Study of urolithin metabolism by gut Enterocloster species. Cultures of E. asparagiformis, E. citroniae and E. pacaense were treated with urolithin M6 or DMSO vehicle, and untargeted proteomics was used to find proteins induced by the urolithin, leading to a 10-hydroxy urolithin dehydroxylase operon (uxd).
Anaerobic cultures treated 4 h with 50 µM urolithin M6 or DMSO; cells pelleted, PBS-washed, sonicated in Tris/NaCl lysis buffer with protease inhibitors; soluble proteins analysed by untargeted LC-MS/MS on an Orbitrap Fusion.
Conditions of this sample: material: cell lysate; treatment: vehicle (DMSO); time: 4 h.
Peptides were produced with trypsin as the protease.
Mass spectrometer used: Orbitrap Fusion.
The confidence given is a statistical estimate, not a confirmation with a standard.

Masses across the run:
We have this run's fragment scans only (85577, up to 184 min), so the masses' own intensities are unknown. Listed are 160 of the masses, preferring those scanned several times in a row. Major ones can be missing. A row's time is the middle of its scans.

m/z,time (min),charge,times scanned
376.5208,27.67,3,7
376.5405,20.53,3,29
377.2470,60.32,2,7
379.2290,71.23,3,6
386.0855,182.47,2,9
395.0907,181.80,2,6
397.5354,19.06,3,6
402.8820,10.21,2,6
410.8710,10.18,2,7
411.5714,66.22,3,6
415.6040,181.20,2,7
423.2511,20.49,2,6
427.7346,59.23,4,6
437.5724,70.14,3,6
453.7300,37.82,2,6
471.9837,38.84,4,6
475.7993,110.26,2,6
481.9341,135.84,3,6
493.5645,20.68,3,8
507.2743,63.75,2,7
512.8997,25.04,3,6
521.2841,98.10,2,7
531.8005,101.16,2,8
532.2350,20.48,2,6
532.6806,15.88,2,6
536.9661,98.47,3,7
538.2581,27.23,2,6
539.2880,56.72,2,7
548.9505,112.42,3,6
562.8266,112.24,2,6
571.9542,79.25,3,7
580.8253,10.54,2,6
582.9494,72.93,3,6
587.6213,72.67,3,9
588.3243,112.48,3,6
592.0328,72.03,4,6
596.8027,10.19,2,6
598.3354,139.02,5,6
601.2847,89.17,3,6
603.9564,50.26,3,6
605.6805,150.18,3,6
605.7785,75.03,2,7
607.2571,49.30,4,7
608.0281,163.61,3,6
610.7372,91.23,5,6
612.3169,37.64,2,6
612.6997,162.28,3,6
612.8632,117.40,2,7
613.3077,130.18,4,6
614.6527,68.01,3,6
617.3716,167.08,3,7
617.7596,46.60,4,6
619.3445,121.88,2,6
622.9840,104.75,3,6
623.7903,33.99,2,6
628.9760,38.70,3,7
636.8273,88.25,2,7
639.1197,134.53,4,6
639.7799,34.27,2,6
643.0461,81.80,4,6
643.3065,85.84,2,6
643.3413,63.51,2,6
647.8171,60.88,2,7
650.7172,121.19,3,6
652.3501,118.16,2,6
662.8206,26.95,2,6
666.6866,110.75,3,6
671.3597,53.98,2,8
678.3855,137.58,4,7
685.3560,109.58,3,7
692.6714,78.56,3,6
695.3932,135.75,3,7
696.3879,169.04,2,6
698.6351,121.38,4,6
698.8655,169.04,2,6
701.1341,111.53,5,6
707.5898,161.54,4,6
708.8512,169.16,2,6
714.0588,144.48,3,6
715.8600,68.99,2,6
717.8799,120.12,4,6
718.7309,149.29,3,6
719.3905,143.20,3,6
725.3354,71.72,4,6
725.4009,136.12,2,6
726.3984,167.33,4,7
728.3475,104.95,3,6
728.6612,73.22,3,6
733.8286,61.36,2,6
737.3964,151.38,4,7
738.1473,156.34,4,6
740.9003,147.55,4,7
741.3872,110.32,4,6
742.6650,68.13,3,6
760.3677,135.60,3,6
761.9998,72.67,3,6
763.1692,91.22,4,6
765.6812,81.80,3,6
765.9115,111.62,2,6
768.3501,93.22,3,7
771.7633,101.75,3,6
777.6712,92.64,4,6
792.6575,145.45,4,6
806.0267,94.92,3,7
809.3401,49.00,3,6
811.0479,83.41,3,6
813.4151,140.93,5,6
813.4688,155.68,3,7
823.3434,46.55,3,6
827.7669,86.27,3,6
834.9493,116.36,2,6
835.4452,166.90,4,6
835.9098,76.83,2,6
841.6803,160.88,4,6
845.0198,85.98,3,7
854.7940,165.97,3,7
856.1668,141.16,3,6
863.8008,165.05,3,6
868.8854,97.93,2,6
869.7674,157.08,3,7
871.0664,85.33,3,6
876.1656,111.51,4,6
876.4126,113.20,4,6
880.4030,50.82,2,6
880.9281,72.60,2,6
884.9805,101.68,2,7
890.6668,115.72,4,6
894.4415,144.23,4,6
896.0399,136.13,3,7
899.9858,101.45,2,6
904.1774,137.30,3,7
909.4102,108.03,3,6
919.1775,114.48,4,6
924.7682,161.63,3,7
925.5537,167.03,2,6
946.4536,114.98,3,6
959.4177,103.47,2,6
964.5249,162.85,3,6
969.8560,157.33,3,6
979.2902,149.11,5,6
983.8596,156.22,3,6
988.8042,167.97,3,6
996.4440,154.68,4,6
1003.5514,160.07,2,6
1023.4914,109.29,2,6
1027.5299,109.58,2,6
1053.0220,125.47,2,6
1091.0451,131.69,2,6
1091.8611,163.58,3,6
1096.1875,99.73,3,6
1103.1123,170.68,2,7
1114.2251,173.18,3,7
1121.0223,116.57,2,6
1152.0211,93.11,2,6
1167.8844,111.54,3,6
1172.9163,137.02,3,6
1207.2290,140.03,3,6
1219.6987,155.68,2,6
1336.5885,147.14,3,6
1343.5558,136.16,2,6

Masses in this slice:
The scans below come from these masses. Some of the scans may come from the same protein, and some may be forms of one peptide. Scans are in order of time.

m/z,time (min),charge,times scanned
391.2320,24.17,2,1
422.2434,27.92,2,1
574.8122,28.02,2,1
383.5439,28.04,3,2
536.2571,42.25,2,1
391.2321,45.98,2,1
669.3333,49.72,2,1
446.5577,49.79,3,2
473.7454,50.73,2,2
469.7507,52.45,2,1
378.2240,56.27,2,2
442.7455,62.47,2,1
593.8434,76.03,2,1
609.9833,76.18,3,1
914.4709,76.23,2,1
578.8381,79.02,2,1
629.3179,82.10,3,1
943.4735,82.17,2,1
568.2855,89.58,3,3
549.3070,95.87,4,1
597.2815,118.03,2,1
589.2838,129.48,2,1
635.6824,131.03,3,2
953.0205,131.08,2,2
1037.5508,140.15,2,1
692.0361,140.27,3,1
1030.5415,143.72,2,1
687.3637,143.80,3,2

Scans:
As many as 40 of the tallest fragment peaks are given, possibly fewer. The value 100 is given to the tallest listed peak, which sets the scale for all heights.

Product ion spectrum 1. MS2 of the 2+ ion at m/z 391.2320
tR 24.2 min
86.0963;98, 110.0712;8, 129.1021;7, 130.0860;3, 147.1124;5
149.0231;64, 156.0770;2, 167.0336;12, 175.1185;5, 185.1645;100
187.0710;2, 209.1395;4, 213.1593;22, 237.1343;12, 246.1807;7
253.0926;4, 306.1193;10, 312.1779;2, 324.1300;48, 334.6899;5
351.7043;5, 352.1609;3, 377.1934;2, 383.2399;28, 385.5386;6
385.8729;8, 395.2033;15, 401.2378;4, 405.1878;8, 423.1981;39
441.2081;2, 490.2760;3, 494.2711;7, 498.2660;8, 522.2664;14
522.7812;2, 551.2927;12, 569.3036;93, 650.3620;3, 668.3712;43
Peptide call: IVADHVK
How sure: 99%
Marked peaks:
- y1, 147.1124
- y2, 246.1807
- y3, 383.2399
- y4, 498.2660
- y5, 569.3036
- y6, 668.3712
- y6++, 334.6899
- b2, 213.1593
- y1-H2O, 129.1021
- y1-NH3, 130.0860
- y5-H2O, 551.2927
- y6-H2O, 650.3620
- a2, 185.1645
- internal AD, 187.0710
- internal HV-CO, 209.1395
- internal HV, 237.1343
- internal DH, 253.0926
- internal ADH, 324.1300
- internal DHV, 352.1609
- internal VADH, 423.1981
- Imm-L/I, 86.0963
- Imm-H, 110.0712

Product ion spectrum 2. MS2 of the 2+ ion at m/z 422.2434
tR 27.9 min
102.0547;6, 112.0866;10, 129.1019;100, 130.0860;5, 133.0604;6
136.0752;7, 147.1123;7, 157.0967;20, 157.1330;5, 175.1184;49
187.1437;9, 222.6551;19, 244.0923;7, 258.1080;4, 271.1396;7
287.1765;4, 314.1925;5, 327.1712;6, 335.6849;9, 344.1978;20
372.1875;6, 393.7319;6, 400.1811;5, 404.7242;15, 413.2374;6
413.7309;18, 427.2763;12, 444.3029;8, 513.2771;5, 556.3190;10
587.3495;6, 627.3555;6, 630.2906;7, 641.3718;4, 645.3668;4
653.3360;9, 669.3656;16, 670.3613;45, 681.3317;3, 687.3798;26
Peptide call: GVNELRR
How sure: 99%
Marked peaks:
- y1, 175.1184
- y3, 444.3029
- y4++, 287.1765
- y5++, 344.1978
- y6++, 393.7319
- b2, 157.0967
- b3, 271.1396
- b4, 400.1811
- b6, 669.3656
- y2-NH3, 314.1925
- y3-NH3, 427.2763
- y4-NH3, 556.3190
- y5-NH3, 670.3613
- y5-NH3++, 335.6849
- a2, 129.1019
- a4, 372.1875
- a6, 641.3718
- prec-H2O++, 413.2374
- prec-NH3++, 413.7309
- internal NE, 244.0923
- internal NELR, 513.2771
- Imm-E, 102.0547
- Imm-R-NH3, 112.0866

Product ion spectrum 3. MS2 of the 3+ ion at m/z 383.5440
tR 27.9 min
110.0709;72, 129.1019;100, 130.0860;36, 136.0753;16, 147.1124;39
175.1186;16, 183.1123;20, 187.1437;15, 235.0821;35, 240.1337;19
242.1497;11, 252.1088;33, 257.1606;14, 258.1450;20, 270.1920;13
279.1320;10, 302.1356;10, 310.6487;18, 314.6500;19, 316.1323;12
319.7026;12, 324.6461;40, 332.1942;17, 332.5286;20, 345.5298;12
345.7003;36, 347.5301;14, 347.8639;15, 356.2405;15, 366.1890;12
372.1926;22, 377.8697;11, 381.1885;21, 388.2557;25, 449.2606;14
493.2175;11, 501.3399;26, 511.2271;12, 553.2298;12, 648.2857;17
Peptide call: NHSATHLLQK
How sure: 99%
Marked peaks:
- y1, 147.1124
- y3, 388.2557
- y4, 501.3399
- y5++, 319.7026
- y8++, 449.2606
- y9+++, 345.5298
- b2, 252.1088
- b5, 511.2271
- b6, 648.2857
- b6++, 324.6461
- b7++, 381.1885
- y1-H2O, 129.1019
- y1-NH3, 130.0860
- y2-H2O, 257.1606
- y2-NH3, 258.1450
- b2-NH3, 235.0821
- b5-H2O, 493.2175
- b6-NH3++, 316.1323
- prec-NH3+++, 377.8697
- internal LQ, 242.1497
- Imm-H, 110.0709

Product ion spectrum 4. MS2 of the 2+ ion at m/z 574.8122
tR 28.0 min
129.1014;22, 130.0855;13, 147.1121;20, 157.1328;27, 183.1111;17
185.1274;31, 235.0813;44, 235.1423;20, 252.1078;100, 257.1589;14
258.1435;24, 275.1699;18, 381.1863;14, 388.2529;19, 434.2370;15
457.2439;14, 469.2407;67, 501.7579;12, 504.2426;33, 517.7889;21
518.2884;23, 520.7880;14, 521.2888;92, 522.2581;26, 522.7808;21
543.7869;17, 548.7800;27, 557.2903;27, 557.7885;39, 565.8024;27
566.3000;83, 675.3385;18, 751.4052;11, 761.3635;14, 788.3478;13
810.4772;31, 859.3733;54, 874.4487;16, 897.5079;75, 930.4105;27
Same neutral mass as scan 3, at another charge and at about the same time. Recurring here: scan 3's b2, b7++, y1 and y3.
Peptide call: NHSATHLLQK
How sure: 99%
Marked peaks:
- y1, 147.1121
- y2, 275.1699
- y3, 388.2529
- y7, 810.4772
- y8, 897.5079
- y9++, 517.7889
- b2, 252.1078
- b7, 761.3635
- b7++, 381.1863
- b8, 874.4487
- b9++, 501.7579
- y1-H2O, 129.1014
- y1-NH3, 130.0855
- y2-H2O, 257.1589
- y2-NH3, 258.1435
- b2-NH3, 235.0813
- prec-H2O++, 565.8024
- prec-NH3++, 566.3000
- y9++ 13C, 518.2884

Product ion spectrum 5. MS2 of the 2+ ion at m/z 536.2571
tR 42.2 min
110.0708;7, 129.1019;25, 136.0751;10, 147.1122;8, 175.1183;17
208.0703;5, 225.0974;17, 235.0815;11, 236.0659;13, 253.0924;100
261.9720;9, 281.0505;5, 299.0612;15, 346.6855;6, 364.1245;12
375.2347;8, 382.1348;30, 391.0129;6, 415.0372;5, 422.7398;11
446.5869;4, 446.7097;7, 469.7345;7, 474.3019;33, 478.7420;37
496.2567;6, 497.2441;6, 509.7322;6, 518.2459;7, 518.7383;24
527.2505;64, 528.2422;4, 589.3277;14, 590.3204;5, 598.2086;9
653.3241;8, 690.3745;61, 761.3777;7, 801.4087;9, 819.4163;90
Peptide call: DHETDVSLR
How sure: 99%
Marked peaks:
- y1, 175.1183
- y3, 375.2347
- y4, 474.3019
- y5, 589.3277
- y6, 690.3745
- y7, 819.4163
- y8++, 478.7420
- b2, 253.0924
- b3, 382.1348
- b5, 598.2086
- y7-H2O, 801.4087
- y8-H2O++, 469.7345
- b2-H2O, 235.0815
- b3-H2O, 364.1245
- a2, 225.0974
- prec-H2O++, 527.2505
- Imm-H, 110.0708

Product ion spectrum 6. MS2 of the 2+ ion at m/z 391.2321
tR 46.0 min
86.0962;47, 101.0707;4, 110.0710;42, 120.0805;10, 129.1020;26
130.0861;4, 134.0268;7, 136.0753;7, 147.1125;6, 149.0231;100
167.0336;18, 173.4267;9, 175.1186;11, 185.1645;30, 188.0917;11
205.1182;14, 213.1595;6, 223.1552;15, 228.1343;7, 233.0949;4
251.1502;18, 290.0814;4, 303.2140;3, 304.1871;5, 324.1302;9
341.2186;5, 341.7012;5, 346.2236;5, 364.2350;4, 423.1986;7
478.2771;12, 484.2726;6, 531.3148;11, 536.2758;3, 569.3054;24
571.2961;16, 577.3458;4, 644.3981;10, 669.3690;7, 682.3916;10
Same precursor as scan 1, but 22 min later. Shared peaks include scan 1's b2, y1 and y5.
Peptide call: IVADHVK
How sure: 70%
Marked peaks:
- y1, 147.1125
- y5, 569.3054
- b2, 213.1595
- b5, 536.2758
- y1-H2O, 129.1020
- y1-NH3, 130.0861
- a2, 185.1645
- internal ADH, 324.1302
- internal VADH, 423.1986
- Imm-L/I, 86.0962
- Imm-H, 110.0710

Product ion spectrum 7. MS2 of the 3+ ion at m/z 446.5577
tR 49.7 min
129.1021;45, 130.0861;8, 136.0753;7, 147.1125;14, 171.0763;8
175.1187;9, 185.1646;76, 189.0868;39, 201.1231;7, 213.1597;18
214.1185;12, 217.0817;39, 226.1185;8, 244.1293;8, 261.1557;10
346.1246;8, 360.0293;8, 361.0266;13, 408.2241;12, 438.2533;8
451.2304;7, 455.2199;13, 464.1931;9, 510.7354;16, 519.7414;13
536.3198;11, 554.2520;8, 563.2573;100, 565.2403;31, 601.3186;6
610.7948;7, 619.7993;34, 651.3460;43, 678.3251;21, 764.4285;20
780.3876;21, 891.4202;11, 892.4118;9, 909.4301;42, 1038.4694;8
Peptide call: VLSEEEDKFNK
How sure: 99%
Marked peaks:
- y1, 147.1125
- y2, 261.1557
- y3, 408.2241
- y4, 536.3198
- y5, 651.3460
- y6, 780.3876
- y7, 909.4301
- y7++, 455.2199
- y8, 1038.4694
- y8++, 519.7414
- y9++, 563.2573
- y10++, 619.7993
- b2, 213.1597
- y1-H2O, 129.1021
- y1-NH3, 130.0861
- y2-NH3, 244.1293
- y7-H2O, 891.4202
- y7-NH3, 892.4118
- y8-H2O++, 510.7354
- y9-H2O++, 554.2520
- y10-H2O++, 610.7948
- a2, 185.1646
- internal SE-CO, 189.0868
- internal LS, 201.1231
- internal SE, 217.0817
- internal SEE, 346.1246

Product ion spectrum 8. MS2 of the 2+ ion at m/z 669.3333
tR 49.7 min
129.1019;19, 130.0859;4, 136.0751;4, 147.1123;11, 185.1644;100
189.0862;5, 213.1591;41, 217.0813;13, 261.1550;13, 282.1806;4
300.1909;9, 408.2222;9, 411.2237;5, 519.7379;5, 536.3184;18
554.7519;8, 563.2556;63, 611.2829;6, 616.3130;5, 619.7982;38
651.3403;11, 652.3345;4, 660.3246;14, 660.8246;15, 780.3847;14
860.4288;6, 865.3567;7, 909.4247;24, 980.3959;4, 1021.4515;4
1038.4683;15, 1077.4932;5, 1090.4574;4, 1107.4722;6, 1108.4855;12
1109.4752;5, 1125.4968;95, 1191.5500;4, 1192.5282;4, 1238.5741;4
The same neutral mass as scan 7, in a different charge state and at about the same time. Shared peaks include that scan's y4, y5, y6, y7, y8, y8++, y9++ and y10++.
Peptide call: VLSEEEDKFNK
How sure: 99%
Marked peaks:
- y1, 147.1123
- y2, 261.1550
- y3, 408.2222
- y4, 536.3184
- y5, 651.3403
- y6, 780.3847
- y7, 909.4247
- y8, 1038.4683
- y8++, 519.7379
- y9, 1125.4968
- y9++, 563.2556
- y10, 1238.5741
- y10++, 619.7982
- b2, 213.1591
- b3, 300.1909
- b9, 1077.4932
- b10, 1191.5500
- y1-H2O, 129.1019
- y1-NH3, 130.0859
- y8-NH3, 1021.4515
- y9-NH3, 1108.4855
- y10-NH3++, 611.2829
- b3-H2O, 282.1806
- b4-H2O, 411.2237
- a2, 185.1644
- prec-H2O++, 660.3246
- prec-NH3++, 660.8246
- internal SE-CO, 189.0862
- internal SE, 217.0813

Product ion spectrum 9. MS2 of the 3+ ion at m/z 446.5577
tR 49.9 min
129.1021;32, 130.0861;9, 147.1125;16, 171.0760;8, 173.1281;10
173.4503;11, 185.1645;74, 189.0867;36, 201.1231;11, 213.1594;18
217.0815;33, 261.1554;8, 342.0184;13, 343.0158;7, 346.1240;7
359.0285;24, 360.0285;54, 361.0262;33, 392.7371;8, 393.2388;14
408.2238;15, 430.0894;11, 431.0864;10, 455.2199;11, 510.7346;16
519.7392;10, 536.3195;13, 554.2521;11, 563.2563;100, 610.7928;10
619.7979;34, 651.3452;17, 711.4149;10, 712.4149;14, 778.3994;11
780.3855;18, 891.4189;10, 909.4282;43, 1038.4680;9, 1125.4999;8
The same precursor as scan 7 and at about the same time. Shared peaks include scan 7's y5, y6, y7, y7++, y8, y8++, y9++ and y10++.
Peptide call: VLSEEEDKFNK
How sure: 99%
Marked peaks:
- y1, 147.1125
- y2, 261.1554
- y3, 408.2238
- y4, 536.3195
- y5, 651.3452
- y6, 780.3855
- y7, 909.4282
- y7++, 455.2199
- y8, 1038.4680
- y8++, 519.7392
- y9, 1125.4999
- y9++, 563.2563
- y10++, 619.7979
- b2, 213.1594
- y1-H2O, 129.1021
- y1-NH3, 130.0861
- y7-H2O, 891.4189
- y8-H2O++, 510.7346
- y9-H2O++, 554.2521
- y10-H2O++, 610.7928
- a2, 185.1645
- internal LS-CO, 173.1281
- internal SE-CO, 189.0867
- internal LS, 201.1231
- internal SE, 217.0815
- internal SEE, 346.1240

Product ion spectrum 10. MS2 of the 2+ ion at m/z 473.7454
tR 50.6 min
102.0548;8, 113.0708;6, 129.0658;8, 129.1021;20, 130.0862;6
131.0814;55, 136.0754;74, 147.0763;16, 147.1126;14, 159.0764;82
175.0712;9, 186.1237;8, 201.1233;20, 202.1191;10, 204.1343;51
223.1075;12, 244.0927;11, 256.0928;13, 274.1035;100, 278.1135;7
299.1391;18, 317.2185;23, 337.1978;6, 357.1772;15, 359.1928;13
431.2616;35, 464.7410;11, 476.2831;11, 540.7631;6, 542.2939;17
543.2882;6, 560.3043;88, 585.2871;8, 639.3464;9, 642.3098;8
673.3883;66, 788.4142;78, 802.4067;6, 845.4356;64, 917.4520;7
Peptide call: TGDIENIGK
How sure: 99%
Marked peaks:
- y1, 147.1126
- y2, 204.1343
- y3, 317.2185
- y4, 431.2616
- y5, 560.3043
- y6, 673.3883
- y6++, 337.1978
- y7, 788.4142
- y8, 845.4356
- b2, 159.0764
- b3, 274.1035
- y1-H2O, 129.1021
- y1-NH3, 130.0862
- y2-H2O, 186.1237
- y5-H2O, 542.2939
- b3-H2O, 256.0928
- a2, 131.0814
- prec-H2O++, 464.7410
- internal EN, 244.0927
- internal IEN, 357.1772
- Imm-E, 102.0548

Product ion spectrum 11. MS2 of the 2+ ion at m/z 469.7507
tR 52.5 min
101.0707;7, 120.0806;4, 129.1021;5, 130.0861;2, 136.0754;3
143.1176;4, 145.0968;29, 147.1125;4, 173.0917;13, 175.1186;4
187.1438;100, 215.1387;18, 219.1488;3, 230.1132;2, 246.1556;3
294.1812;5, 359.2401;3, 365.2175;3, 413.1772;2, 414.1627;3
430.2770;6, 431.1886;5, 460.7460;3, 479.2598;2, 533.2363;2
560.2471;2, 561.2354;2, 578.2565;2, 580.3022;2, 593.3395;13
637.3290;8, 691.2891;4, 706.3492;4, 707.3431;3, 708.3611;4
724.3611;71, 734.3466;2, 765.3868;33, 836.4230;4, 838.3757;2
Peptide call: TLSGTNAFK
How sure: 99%
Marked peaks:
- y1, 147.1125
- y2, 294.1812
- y3, 365.2175
- y4, 479.2598
- y5, 580.3022
- y6, 637.3290
- y7, 724.3611
- b2, 215.1387
- y1-H2O, 129.1021
- y1-NH3, 130.0861
- y7-H2O, 706.3492
- a2, 187.1438
- prec-H2O++, 460.7460
- Imm-F, 120.0806
Probably mixed in: TAGDYALAR, 2+, precursor 469.24. Ions: b2 173.0917, y1 175.1186, b3 230.1132, y2 246.1556, y3 359.2401, y4 430.2770, y5 593.3395, y6 708.3611, y7 765.3868, y8 836.4230

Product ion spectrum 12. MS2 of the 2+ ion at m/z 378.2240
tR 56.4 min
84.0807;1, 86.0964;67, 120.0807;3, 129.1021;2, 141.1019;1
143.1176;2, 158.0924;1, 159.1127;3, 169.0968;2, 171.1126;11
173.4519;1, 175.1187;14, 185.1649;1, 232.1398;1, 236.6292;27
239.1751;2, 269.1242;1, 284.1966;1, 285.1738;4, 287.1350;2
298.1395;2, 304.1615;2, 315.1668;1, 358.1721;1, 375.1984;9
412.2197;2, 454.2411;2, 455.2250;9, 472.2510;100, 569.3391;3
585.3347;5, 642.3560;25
Peptide call: IGIPAER
How sure: 99%
Marked peaks:
- y1, 175.1187
- y2, 304.1615
- y3, 375.1984
- y4, 472.2510
- y4++, 236.6292
- y5, 585.3347
- y6, 642.3560
- b2, 171.1126
- b3, 284.1966
- y1-NH3, 158.0924
- y2-NH3, 287.1350
- y3-NH3, 358.1721
- y4-H2O, 454.2411
- y4-NH3, 455.2250
- a2, 143.1176
- internal PA-CO, 141.1019
- internal PA, 169.0968
- internal PAE, 298.1395
- Imm-L/I, 86.0964

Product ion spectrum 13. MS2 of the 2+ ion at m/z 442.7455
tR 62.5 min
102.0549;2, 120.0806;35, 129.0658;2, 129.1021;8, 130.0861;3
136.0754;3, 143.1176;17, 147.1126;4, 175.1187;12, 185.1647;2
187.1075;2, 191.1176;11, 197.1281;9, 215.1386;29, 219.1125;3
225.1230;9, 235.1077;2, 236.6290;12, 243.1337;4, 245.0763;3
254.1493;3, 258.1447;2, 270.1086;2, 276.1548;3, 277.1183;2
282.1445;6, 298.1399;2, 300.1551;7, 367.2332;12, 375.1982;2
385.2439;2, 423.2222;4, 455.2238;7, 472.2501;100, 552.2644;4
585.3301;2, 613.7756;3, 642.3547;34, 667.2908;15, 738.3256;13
Compared with scan 12, this peptide measures about 129.04 Da heavier. Recurring here: that scan's y1, y3, y4, y4++, y5 and y6. Moved by the same mass: scan 12's b2 to 300.1551 (b3 here).
Peptide call: EIGIPAER
How sure: 99%
Marked peaks:
- y1, 175.1187
- y3, 375.1982
- y4, 472.2501
- y4++, 236.6290
- y5, 585.3301
- y6, 642.3547
- b2, 243.1337
- b3, 300.1551
- y4-NH3, 455.2238
- b2-H2O, 225.1230
- b3-H2O, 282.1445
- a1, 102.0549
- a2, 215.1386
- internal PAE, 298.1399
Probably mixed in: FADEFEK, 2+, precursor 443.20. Ions: y1 147.1126, b2 219.1125, y2 276.1548, y3 423.2222, y4 552.2644, y5 667.2908, y6 738.3256

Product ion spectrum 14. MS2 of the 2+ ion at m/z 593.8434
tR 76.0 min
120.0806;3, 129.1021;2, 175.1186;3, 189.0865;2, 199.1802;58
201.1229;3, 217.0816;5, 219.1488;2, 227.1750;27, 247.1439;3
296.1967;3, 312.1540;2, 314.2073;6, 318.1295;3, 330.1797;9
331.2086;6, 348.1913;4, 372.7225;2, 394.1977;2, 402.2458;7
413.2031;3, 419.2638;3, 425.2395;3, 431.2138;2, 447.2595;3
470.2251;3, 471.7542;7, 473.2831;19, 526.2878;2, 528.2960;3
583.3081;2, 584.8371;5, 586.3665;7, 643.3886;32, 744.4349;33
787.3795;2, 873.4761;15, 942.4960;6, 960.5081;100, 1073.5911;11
Peptide call: ILSETGIAAGVR
How sure: 99%
Marked peaks:
- y1, 175.1186
- y3, 331.2086
- y4, 402.2458
- y5, 473.2831
- y6, 586.3665
- y7, 643.3886
- y8, 744.4349
- y8++, 372.7225
- y9, 873.4761
- y10, 960.5081
- y11, 1073.5911
- b2, 227.1750
- b3, 314.2073
- y10-H2O, 942.4960
- y10-H2O++, 471.7542
- y11-H2O++, 528.2960
- b3-H2O, 296.1967
- b4-H2O, 425.2395
- b5-H2O, 526.2878
- b6-H2O, 583.3081
- a2, 199.1802
- prec-H2O++, 584.8371
- internal SE-CO, 189.0865
- internal LS, 201.1229
- internal SE, 217.0816
- internal SET, 318.1295
- internal LSET, 431.2138

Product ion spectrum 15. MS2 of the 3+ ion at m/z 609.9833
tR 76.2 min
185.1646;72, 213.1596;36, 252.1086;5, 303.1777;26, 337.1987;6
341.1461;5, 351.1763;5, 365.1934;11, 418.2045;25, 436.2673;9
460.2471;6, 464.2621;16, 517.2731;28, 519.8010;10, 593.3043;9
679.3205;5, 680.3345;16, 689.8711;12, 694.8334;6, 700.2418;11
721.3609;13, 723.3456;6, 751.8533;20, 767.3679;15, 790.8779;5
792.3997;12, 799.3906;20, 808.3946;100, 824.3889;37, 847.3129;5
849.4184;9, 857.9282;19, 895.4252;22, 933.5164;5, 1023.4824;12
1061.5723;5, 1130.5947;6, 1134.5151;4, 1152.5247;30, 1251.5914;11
Peptide call: IVLGGHVEQAGSYVDAGR
How sure: 99%
Marked peaks:
- y3, 303.1777
- y4, 418.2045
- y5, 517.2731
- y6, 680.3345
- y7, 767.3679
- y8, 824.3889
- y9, 895.4252
- y10, 1023.4824
- y11, 1152.5247
- y12, 1251.5914
- y13++, 694.8334
- y14++, 723.3456
- y15++, 751.8533
- y16++, 808.3946
- y17++, 857.9282
- b2, 213.1596
- b9, 933.5164
- b11, 1061.5723
- y11-H2O, 1134.5151
- y16-H2O++, 799.3906
- y17-NH3++, 849.4184
- b12-H2O, 1130.5947
- a2, 185.1646
- internal GGH, 252.1086
- internal GGHV, 351.1763
- internal LGGH, 365.1934

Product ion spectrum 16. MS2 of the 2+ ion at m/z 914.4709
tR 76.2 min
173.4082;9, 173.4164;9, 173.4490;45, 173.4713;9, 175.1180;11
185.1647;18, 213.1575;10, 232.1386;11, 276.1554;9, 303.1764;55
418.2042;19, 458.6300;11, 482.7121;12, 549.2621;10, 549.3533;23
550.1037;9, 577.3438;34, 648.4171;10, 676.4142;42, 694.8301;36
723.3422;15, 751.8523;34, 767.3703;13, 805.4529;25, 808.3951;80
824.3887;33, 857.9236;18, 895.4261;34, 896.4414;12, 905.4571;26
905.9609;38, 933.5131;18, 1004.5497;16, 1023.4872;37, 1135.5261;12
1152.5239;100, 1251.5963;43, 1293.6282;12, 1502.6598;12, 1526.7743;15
Same neutral mass as scan 15, at another charge and at about the same time. The peaks in common include scan 15's y10, y11, y12, y13++, y14++, y15++, y16++ and y17++.
Peptide call: IVLGGHVEQAGSYVDAGR
How sure: 99%
Marked peaks:
- y1, 175.1180
- y2, 232.1386
- y3, 303.1764
- y4, 418.2042
- y7, 767.3703
- y8, 824.3887
- y9, 895.4261
- y10, 1023.4872
- y11, 1152.5239
- y12, 1251.5963
- y13++, 694.8301
- y14++, 723.3422
- y15++, 751.8523
- y16++, 808.3951
- y17++, 857.9236
- b2, 213.1575
- b6, 577.3438
- b7, 676.4142
- b8, 805.4529
- b9, 933.5131
- b10, 1004.5497
- a2, 185.1647
- a6, 549.3533
- a7, 648.4171
- prec-H2O++, 905.4571
- prec-NH3++, 905.9609

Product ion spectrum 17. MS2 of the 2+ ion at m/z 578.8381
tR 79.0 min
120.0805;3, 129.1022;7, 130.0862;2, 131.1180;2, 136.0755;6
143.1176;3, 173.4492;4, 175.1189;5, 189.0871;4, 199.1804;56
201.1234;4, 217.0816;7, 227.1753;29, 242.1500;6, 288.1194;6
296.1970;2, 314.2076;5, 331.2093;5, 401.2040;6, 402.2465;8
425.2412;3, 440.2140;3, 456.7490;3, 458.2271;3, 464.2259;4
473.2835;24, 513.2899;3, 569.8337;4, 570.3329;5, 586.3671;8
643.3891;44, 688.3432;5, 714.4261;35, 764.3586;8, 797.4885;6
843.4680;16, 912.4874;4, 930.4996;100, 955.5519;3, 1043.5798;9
Peptide call: ILSEAGIAAGVR
How sure: 99%
Marked peaks:
- y1, 175.1189
- y3, 331.2093
- y4, 402.2465
- y5, 473.2835
- y6, 586.3671
- y7, 643.3891
- y8, 714.4261
- y9, 843.4680
- y10, 930.4996
- y11, 1043.5798
- b2, 227.1753
- b3, 314.2076
- y10-H2O, 912.4874
- y10-H2O++, 456.7490
- y11-H2O++, 513.2899
- b3-H2O, 296.1970
- b4-H2O, 425.2412
- a2, 199.1804
- prec-H2O++, 569.8337
- internal SE-CO, 189.0871
- internal LS, 201.1234
- internal SE, 217.0816
- internal AGI, 242.1500
- internal SEA, 288.1194
- internal LSEA, 401.2040
- prec-H2O++ 13C, 570.3329

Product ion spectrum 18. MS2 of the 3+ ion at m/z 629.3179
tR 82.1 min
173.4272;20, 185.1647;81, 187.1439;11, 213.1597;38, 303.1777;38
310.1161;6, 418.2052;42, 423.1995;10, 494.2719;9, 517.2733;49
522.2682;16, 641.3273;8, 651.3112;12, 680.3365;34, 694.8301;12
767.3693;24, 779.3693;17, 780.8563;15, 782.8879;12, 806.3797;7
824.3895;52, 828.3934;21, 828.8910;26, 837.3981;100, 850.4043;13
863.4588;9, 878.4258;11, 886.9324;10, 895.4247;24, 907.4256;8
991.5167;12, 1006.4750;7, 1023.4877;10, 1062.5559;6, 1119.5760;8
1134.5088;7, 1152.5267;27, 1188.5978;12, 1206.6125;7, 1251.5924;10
Peptide call: LVLGDHVEQAGSYVDAGR
How sure: 99%
Marked peaks:
- y3, 303.1777
- y4, 418.2052
- y5, 517.2733
- y6, 680.3365
- y7, 767.3693
- y8, 824.3895
- y9, 895.4247
- y10, 1023.4877
- y11, 1152.5267
- y12, 1251.5924
- y13++, 694.8301
- y15++, 780.8563
- y16++, 837.3981
- y17++, 886.9324
- b2, 213.1597
- b8, 863.4588
- b9, 991.5167
- b10, 1062.5559
- b11, 1119.5760
- b12, 1206.6125
- y8-H2O, 806.3797
- y11-H2O, 1134.5088
- y16-H2O++, 828.3934
- y16-NH3++, 828.8910
- y17-NH3++, 878.4258
- b12-H2O, 1188.5978
- a2, 185.1647
- internal GDH, 310.1161
- internal LGDH, 423.1995

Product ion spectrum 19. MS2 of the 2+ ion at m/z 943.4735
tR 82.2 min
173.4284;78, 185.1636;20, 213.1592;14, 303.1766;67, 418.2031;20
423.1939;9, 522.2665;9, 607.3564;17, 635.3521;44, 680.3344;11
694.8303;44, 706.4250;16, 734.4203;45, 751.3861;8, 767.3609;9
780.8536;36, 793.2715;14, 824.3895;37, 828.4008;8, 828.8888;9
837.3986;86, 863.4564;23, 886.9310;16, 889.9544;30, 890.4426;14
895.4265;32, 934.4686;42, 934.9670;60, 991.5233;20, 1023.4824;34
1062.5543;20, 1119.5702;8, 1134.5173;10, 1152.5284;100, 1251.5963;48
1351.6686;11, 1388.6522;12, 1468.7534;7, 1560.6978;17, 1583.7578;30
Same neutral mass as scan 18, in a different charge state and at about the same time. Shared peaks include scan 18's y9, y10, y11, y12, y13++, y15++, y16++ and y17++.
Peptide call: LVLGDHVEQAGSYVDAGR
How sure: 99%
Marked peaks:
- y3, 303.1766
- y4, 418.2031
- y6, 680.3344
- y7, 767.3609
- y8, 824.3895
- y9, 895.4265
- y10, 1023.4824
- y11, 1152.5284
- y12, 1251.5963
- y13, 1388.6522
- y13++, 694.8303
- y15, 1560.6978
- y15++, 780.8536
- y16++, 837.3986
- y17++, 886.9310
- b2, 213.1592
- b6, 635.3521
- b7, 734.4203
- b8, 863.4564
- b9, 991.5233
- b10, 1062.5543
- b11, 1119.5702
- b14, 1468.7534
- b15, 1583.7578
- y11-H2O, 1134.5173
- y16-H2O++, 828.4008
- y16-NH3++, 828.8888
- b13-H2O, 1351.6686
- a2, 185.1636
- a6, 607.3564
- a7, 706.4250
- prec-H2O++, 934.4686
- prec-NH3++, 934.9670

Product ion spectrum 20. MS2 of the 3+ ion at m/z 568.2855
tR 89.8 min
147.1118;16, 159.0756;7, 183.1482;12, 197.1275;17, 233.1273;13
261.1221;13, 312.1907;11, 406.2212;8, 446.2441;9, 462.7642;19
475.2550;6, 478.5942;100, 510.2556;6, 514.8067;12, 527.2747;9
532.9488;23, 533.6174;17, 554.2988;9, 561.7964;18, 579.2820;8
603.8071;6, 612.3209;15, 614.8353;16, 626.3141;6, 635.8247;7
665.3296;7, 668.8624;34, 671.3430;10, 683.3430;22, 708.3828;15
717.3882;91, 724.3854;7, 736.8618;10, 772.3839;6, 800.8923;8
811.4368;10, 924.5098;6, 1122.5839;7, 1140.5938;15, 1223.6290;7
Peptide call: TGAMALFGEKYGDSVR as its M+1 isotope
How sure: 85%
Marked peaks:
- y10++, 579.2820
- y11++, 635.8247
- y12++, 671.3430
- y13++, 736.8618
- y14++, 772.3839
- y15++, 800.8923
- b2, 159.0756

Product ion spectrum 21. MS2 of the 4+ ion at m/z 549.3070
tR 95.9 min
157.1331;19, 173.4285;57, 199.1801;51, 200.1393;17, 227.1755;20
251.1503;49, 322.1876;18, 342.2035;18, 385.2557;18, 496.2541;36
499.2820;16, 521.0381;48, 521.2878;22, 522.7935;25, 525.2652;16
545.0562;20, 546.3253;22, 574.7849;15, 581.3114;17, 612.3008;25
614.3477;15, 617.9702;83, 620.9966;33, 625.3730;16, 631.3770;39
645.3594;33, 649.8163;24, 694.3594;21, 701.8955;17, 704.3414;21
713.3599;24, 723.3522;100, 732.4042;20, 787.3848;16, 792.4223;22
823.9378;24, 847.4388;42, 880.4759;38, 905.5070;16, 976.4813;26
Peptide call: IHALLDEIKSLNSENEKLK
How sure: 99%
Marked peaks:
- y5, 631.3770
- y7, 847.4388
- y10++, 581.3114
- y11++, 645.3594
- y12++, 701.8955
- y14++, 823.9378
- y15++, 880.4759
- y18++++, 521.0381
- b2, 251.1503
- b3, 322.1876
- b7, 792.4223
- b8, 905.5070
- y5-NH3, 614.3477
- prec-NH3++++, 545.0562
- internal LLD, 342.2035
- y18++++ 13C, 521.2878

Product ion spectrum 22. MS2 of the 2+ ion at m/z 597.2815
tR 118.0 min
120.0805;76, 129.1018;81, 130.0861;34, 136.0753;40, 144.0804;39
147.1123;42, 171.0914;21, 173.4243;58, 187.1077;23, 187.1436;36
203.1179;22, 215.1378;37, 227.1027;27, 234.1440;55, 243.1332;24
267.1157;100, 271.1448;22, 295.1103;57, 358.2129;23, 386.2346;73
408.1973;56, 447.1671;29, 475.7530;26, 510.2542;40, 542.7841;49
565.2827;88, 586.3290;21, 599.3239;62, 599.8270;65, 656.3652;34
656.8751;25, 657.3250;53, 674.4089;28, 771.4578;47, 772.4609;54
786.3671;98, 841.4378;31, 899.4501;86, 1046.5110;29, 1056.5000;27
Peptide call: M[+15.9949]FLEFFESK
How sure: 99%
Marked peaks:
- y1, 147.1123
- y2, 234.1440
- y4, 510.2542
- y5, 657.3250
- y6, 786.3671
- y7, 899.4501
- y8, 1046.5110
- b2, 295.1103
- b3, 408.1973
- y1-H2O, 129.1018
- y1-NH3, 130.0861
- a2, 267.1157
- prec-CH4SO++, 565.2827
- Imm-F, 120.0805

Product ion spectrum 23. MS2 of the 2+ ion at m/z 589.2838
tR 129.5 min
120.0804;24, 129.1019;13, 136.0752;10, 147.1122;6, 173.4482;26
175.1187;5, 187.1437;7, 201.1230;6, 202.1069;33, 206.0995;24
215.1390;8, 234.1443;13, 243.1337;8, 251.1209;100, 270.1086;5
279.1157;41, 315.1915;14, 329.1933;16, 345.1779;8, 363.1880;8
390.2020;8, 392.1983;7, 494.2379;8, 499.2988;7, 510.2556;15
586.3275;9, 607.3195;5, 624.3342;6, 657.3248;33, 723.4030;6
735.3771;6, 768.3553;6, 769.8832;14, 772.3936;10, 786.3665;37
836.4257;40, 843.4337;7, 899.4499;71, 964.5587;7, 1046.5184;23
Relative to scan 22, this peptide measures about 16.00 Da lighter. Shared peaks include scan 22's y1, y2, y4, y5, y6, y7 and y8. Shifted by that mass: scan 22's b2 to 279.1157, b3 to 392.1983.
Peptide call: MFLEFFESK
How sure: 99%
Marked peaks:
- y1, 147.1122
- y2, 234.1443
- y3, 363.1880
- y4, 510.2556
- y5, 657.3248
- y6, 786.3665
- y7, 899.4499
- y8, 1046.5184
- b2, 279.1157
- b3, 392.1983
- y1-H2O, 129.1019
- y3-H2O, 345.1779
- y6-H2O, 768.3553
- a2, 251.1209
- internal LE-CO, 215.1390
- internal LE, 243.1337
- internal FLE, 390.2020
- Imm-F, 120.0804

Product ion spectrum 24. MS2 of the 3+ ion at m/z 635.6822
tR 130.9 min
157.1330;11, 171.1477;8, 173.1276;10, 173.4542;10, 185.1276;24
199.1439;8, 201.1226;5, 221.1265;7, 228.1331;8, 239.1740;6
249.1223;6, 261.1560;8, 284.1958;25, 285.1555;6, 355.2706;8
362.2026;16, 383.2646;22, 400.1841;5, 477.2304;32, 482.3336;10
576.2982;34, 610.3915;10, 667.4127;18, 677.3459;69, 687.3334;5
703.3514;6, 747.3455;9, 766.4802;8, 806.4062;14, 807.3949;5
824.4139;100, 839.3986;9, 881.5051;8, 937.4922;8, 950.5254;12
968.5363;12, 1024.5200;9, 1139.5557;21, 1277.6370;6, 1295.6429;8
Peptide call: LAVVVQGVDSLFTVDTNK
How sure: 99%
Marked peaks:
- y2, 261.1560
- y3, 362.2026
- y4, 477.2304
- y5, 576.2982
- y6, 677.3459
- y7, 824.4139
- y8, 937.4922
- y9, 1024.5200
- y10, 1139.5557
- y12, 1295.6429
- b2, 185.1276
- b3, 284.1958
- b4, 383.2646
- b5, 482.3336
- b6, 610.3915
- b7, 667.4127
- b8, 766.4802
- b9, 881.5051
- b10, 968.5363
- y7-H2O, 806.4062
- y7-NH3, 807.3949
- y12-H2O, 1277.6370
- y13-H2O++, 703.3514
- b10-H2O, 950.5254
- a2, 157.1330
- a4, 355.2706
- internal VV-CO, 171.1477
- internal SL-CO, 173.1276
- internal VV, 199.1439
- internal SL, 201.1226
- internal FT-CO, 221.1265
- internal VQ, 228.1331
- internal FT, 249.1223
- internal VQG, 285.1555
- internal QGVD, 400.1841

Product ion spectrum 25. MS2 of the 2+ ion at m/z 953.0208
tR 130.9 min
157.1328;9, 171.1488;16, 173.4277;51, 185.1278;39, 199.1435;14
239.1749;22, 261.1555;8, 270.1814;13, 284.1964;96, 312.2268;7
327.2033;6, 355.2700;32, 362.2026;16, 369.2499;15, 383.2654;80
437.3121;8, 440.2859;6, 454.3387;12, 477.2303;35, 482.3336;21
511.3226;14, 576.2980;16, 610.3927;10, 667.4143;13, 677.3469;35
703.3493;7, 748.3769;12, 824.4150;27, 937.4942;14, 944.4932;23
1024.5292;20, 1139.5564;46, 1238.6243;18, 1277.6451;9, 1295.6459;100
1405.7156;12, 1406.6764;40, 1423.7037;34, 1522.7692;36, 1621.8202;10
The same neutral mass as scan 24, in a different charge state and at about the same time. The peaks in common include scan 24's y4, y5, y6, y7, y8, y9, y10 and y12.
Peptide call: LAVVVQGVDSLFTVDTNK
How sure: 99%
Marked peaks:
- y2, 261.1555
- y3, 362.2026
- y4, 477.2303
- y5, 576.2980
- y6, 677.3469
- y7, 824.4150
- y8, 937.4942
- y9, 1024.5292
- y10, 1139.5564
- y11, 1238.6243
- y12, 1295.6459
- y13, 1423.7037
- y14, 1522.7692
- b2, 185.1278
- b3, 284.1964
- b4, 383.2654
- b5, 482.3336
- b6, 610.3927
- b7, 667.4143
- y12-H2O, 1277.6451
- y13-NH3, 1406.6764
- y13-H2O++, 703.3493
- a2, 157.1328
- a4, 355.2700
- a5, 454.3387
- internal VV-CO, 171.1488
- internal VV, 199.1435
- internal AVV, 270.1814
- internal VVQ, 327.2033
- internal AVVV, 369.2499

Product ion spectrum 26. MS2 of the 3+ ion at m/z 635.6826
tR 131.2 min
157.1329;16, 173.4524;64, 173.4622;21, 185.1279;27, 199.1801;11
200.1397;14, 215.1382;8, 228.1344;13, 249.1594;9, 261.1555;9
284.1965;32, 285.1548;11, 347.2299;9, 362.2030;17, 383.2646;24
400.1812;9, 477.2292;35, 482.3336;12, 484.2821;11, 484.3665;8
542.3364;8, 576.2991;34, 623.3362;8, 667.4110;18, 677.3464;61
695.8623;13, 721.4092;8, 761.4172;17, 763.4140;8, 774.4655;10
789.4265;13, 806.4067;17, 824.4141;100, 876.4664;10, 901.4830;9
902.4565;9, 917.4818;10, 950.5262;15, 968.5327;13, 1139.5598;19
The same neutral mass as scan 25, at another charge and at about the same time. The peaks in common include that scan's b7, y2, y3, y4, y5, y6, y7 and y10.
Peptide call: LAVVVQGVDSLFTVDTNK
How sure: 99%
Marked peaks:
- y2, 261.1555
- y3, 362.2030
- y4, 477.2292
- y5, 576.2991
- y6, 677.3464
- y7, 824.4141
- y10, 1139.5598
- b2, 185.1279
- b3, 284.1965
- b4, 383.2646
- b5, 482.3336
- b7, 667.4110
- b10, 968.5327
- y7-H2O, 806.4067
- b10-H2O, 950.5262
- a2, 157.1329
- internal VQ-CO, 200.1397
- internal VQ, 228.1344
- internal VQG, 285.1548
- internal QGVD, 400.1812

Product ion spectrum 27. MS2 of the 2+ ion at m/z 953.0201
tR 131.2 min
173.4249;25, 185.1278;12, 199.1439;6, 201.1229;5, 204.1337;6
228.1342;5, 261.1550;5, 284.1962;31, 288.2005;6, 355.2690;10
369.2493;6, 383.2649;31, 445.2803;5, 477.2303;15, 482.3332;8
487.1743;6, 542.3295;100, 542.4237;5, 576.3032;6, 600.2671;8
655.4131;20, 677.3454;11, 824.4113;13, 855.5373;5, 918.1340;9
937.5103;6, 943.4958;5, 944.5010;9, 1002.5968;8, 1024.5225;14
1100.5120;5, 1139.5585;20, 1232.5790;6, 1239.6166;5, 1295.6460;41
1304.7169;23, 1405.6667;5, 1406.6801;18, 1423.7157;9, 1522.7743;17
The same neutral mass as scan 26, in a different charge state and at about the same time. Recurring here: that scan's b4, b5, y2, y4, y5, y6, y7 and y10.
Peptide call: LAVVVQGVDSLFTVDTNK
How sure: 99%
Marked peaks:
- y2, 261.1550
- y4, 477.2303
- y5, 576.3032
- y6, 677.3454
- y7, 824.4113
- y9, 1024.5225
- y10, 1139.5585
- y12, 1295.6460
- y13, 1423.7157
- y14, 1522.7743
- b2, 185.1278
- b3, 284.1962
- b4, 383.2649
- b5, 482.3332
- y13-NH3, 1406.6801
- a4, 355.2690
- prec-NH3++, 944.5010
- internal VV, 199.1439
- internal SL, 201.1229
- internal VQ, 228.1342
- internal AVVV, 369.2493
Probably mixed in: DAQDGISNTFSIIPGALGK, 2+, precursor 952.49. Ions: y2 204.1337, b5 487.1743, y6 542.3295, y7 655.4131, y10 1002.5968, y13 1304.7169

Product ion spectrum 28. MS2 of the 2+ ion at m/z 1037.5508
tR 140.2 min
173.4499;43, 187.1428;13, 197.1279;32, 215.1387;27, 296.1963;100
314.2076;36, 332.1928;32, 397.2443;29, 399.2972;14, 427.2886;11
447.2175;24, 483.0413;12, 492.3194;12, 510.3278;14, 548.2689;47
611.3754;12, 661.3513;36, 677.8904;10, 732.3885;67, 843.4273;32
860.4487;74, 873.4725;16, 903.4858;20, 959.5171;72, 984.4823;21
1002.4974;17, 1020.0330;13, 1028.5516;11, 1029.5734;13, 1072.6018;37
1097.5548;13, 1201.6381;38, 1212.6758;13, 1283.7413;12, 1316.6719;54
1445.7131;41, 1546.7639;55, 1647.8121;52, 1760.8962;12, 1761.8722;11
Peptide call: ITVLTTEDELVQALTDGQK
How sure: 99%
Marked peaks:
- y3, 332.1928
- y4, 447.2175
- y5, 548.2689
- y6, 661.3513
- y7, 732.3885
- y8, 860.4487
- y9, 959.5171
- y10, 1072.6018
- y11, 1201.6381
- y12, 1316.6719
- y13, 1445.7131
- y14, 1546.7639
- y15, 1647.8121
- y16, 1760.8962
- b2, 215.1387
- b3, 314.2076
- b4, 427.2886
- b9, 1002.4974
- y8-NH3, 843.4273
- b2-H2O, 197.1279
- b3-H2O, 296.1963
- b5-H2O, 510.3278
- b6-H2O, 611.3754
- b9-H2O, 984.4823
- a2, 187.1428
- a4, 399.2972
- prec-H2O++, 1028.5516

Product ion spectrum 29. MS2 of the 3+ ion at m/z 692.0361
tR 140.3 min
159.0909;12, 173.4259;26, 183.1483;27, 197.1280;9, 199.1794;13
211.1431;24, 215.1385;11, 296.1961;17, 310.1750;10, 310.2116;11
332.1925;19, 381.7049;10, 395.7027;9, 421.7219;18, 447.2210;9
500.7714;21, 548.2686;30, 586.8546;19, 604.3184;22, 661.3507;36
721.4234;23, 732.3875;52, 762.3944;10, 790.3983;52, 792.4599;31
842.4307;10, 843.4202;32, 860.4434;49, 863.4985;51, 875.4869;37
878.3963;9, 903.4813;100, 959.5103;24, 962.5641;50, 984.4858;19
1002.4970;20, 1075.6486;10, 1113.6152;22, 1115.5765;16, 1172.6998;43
Same neutral mass as scan 28, in a different charge state and at about the same time. Shared peaks include that scan's b9, y3, y4, y5, y6, y7, y8 and y9.
Peptide call: ITVLTTEDELVQALTDGQK
How sure: 99%
Marked peaks:
- y3, 332.1925
- y4, 447.2210
- y5, 548.2686
- y6, 661.3507
- y7, 732.3875
- y8, 860.4434
- y9, 959.5103
- b2, 215.1385
- b9, 1002.4970
- b10, 1115.5765
- y8-H2O, 842.4307
- y8-NH3, 843.4202
- y8-H2O++, 421.7219
- b2-H2O, 197.1280
- b3-H2O, 296.1961
- b9-H2O, 984.4858
Probably mixed in: RYVQGWLPIVAAAQLVYK, 3+, precursor 692.40. Ions: y2 310.1750, b5 604.3184, y6 721.4234, b6 790.3983, y7 792.4599, y8 863.4985, b7 903.4813, y9 962.5641, y10 1075.6486, b9 1113.6152, y11 1172.6998

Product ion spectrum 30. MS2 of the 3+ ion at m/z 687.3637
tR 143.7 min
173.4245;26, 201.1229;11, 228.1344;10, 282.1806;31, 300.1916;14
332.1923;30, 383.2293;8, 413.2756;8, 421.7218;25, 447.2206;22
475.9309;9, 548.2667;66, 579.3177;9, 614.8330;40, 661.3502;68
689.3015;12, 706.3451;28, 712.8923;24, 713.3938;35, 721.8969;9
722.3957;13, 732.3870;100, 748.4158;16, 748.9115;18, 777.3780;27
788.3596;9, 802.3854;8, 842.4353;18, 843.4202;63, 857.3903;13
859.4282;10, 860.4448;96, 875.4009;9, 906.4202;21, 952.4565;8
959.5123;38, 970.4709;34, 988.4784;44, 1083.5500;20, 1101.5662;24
Peptide call: ISVLTTEDELVQALTDGQK
How sure: 99%
Marked peaks:
- y3, 332.1923
- y4, 447.2206
- y5, 548.2667
- y6, 661.3502
- y7, 732.3870
- y8, 860.4448
- y9, 959.5123
- b2, 201.1229
- b3, 300.1916
- b4, 413.2756
- b9, 988.4784
- b10, 1101.5662
- y8-H2O, 842.4353
- y8-NH3, 843.4202
- y8-H2O++, 421.7218
- b3-H2O, 282.1806
- b9-H2O, 970.4709
- b10-H2O, 1083.5500
- internal VQ, 228.1344

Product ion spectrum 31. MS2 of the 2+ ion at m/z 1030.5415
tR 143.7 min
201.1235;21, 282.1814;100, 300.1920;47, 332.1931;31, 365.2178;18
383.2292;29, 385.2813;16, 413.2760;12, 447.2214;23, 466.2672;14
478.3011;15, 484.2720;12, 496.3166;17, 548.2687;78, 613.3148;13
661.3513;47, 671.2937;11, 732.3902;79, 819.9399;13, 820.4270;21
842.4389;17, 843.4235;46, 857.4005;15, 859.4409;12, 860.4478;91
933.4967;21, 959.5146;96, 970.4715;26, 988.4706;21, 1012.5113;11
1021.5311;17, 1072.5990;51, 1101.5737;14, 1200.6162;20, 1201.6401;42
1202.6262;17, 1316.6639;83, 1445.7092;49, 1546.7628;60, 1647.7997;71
Same neutral mass as scan 30, at another charge and at about the same time. Recurring here: scan 30's b10, y3, y4, y5, y6, y7, y8 and y9.
Peptide call: ISVLTTEDELVQALTDGQK
How sure: 99%
Marked peaks:
- y3, 332.1931
- y4, 447.2214
- y5, 548.2687
- y6, 661.3513
- y7, 732.3902
- y8, 860.4478
- y9, 959.5146
- y10, 1072.5990
- y11, 1201.6401
- y12, 1316.6639
- y13, 1445.7092
- y14, 1546.7628
- y15, 1647.7997
- b2, 201.1235
- b3, 300.1920
- b4, 413.2760
- b8, 859.4409
- b10, 1101.5737
- y8-H2O, 842.4389
- y8-NH3, 843.4235
- b3-H2O, 282.1814
- b5-H2O, 496.3166
- b9-H2O, 970.4715
- a4, 385.2813
- prec-H2O++, 1021.5311

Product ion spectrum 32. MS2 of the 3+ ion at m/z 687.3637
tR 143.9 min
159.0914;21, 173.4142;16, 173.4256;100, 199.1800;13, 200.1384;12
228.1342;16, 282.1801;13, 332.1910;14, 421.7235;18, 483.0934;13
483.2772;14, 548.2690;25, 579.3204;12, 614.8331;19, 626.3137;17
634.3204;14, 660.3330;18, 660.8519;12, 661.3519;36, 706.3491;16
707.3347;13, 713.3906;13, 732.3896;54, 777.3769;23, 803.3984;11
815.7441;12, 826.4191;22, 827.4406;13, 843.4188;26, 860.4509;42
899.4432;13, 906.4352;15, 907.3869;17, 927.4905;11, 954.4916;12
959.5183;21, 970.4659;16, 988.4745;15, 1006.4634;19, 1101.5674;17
Same precursor as scan 30 and at about the same time. The peaks in common include that scan's b9, b10, y3, y5, y6, y7, y8 and y9.
Peptide call: ISVLTTEDELVQALTDGQK
How sure: 90%
Marked peaks:
- y3, 332.1910
- y5, 548.2690
- y6, 661.3519
- y7, 732.3896
- y8, 860.4509
- y9, 959.5183
- b9, 988.4745
- b10, 1101.5674
- y8-NH3, 843.4188
- y8-H2O++, 421.7235
- b3-H2O, 282.1801
- b9-H2O, 970.4659

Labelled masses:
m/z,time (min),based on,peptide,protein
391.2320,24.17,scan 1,IVADHVK,alaS
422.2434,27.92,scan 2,GVNELRR,alaS
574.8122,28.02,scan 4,NHSATHLLQK,alaS
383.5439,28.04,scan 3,NHSATHLLQK,alaS
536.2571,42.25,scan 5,DHETDVSLR,alaS
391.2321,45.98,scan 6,IVADHVK (uncertain),"alaS, if the peptide is right"
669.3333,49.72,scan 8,VLSEEEDKFNK,alaS
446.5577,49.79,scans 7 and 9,VLSEEEDKFNK,alaS
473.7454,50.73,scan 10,TGDIENIGK,alaS
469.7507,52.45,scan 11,TLSGTNAFK,a variant or close relative of alaS
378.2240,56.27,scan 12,IGIPAER,alaS
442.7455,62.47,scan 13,EIGIPAER,alaS
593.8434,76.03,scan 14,ILSETGIAAGVR,alaS
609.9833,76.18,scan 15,IVLGGHVEQAGSYVDAGR,alaS
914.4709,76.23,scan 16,IVLGGHVEQAGSYVDAGR,alaS
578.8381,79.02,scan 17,ILSEAGIAAGVR,a variant or close relative of alaS
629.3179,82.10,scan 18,LVLGDHVEQAGSYVDAGR,a variant or close relative of alaS
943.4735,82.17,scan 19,LVLGDHVEQAGSYVDAGR,a variant or close relative of alaS
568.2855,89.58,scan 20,TGAMALFGEKYGDSVR as its M+1 isotope,alaS
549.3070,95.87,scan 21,IHALLDEIKSLNSENEKLK,a variant or close relative of alaS
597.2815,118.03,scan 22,M[+15.9949]FLEFFESK,alaS
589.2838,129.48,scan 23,MFLEFFESK,alaS
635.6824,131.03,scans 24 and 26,LAVVVQGVDSLFTVDTNK,alaS
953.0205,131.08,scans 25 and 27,LAVVVQGVDSLFTVDTNK,alaS
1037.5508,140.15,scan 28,ITVLTTEDELVQALTDGQK,a variant or close relative of alaS
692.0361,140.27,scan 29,ITVLTTEDELVQALTDGQK,a variant or close relative of alaS
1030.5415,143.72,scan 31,ISVLTTEDELVQALTDGQK,alaS
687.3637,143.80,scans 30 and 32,ISVLTTEDELVQALTDGQK,alaS

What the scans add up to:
- Scans 1, 2, 3, 4, 5, 7, 8, 9, 10, 11, 12, 13, 14, 15, 16, 17, 18, 19, 20, 21, 22, 23, 24, 25, 26, 27, 28, 29, 30, 31 and 32: 19 peptides of Alanine--tRNA ligase (alaS, A0AA41K6W0, Enterocloster citroniae) or of its close relatives. Scan 6 may belong here too.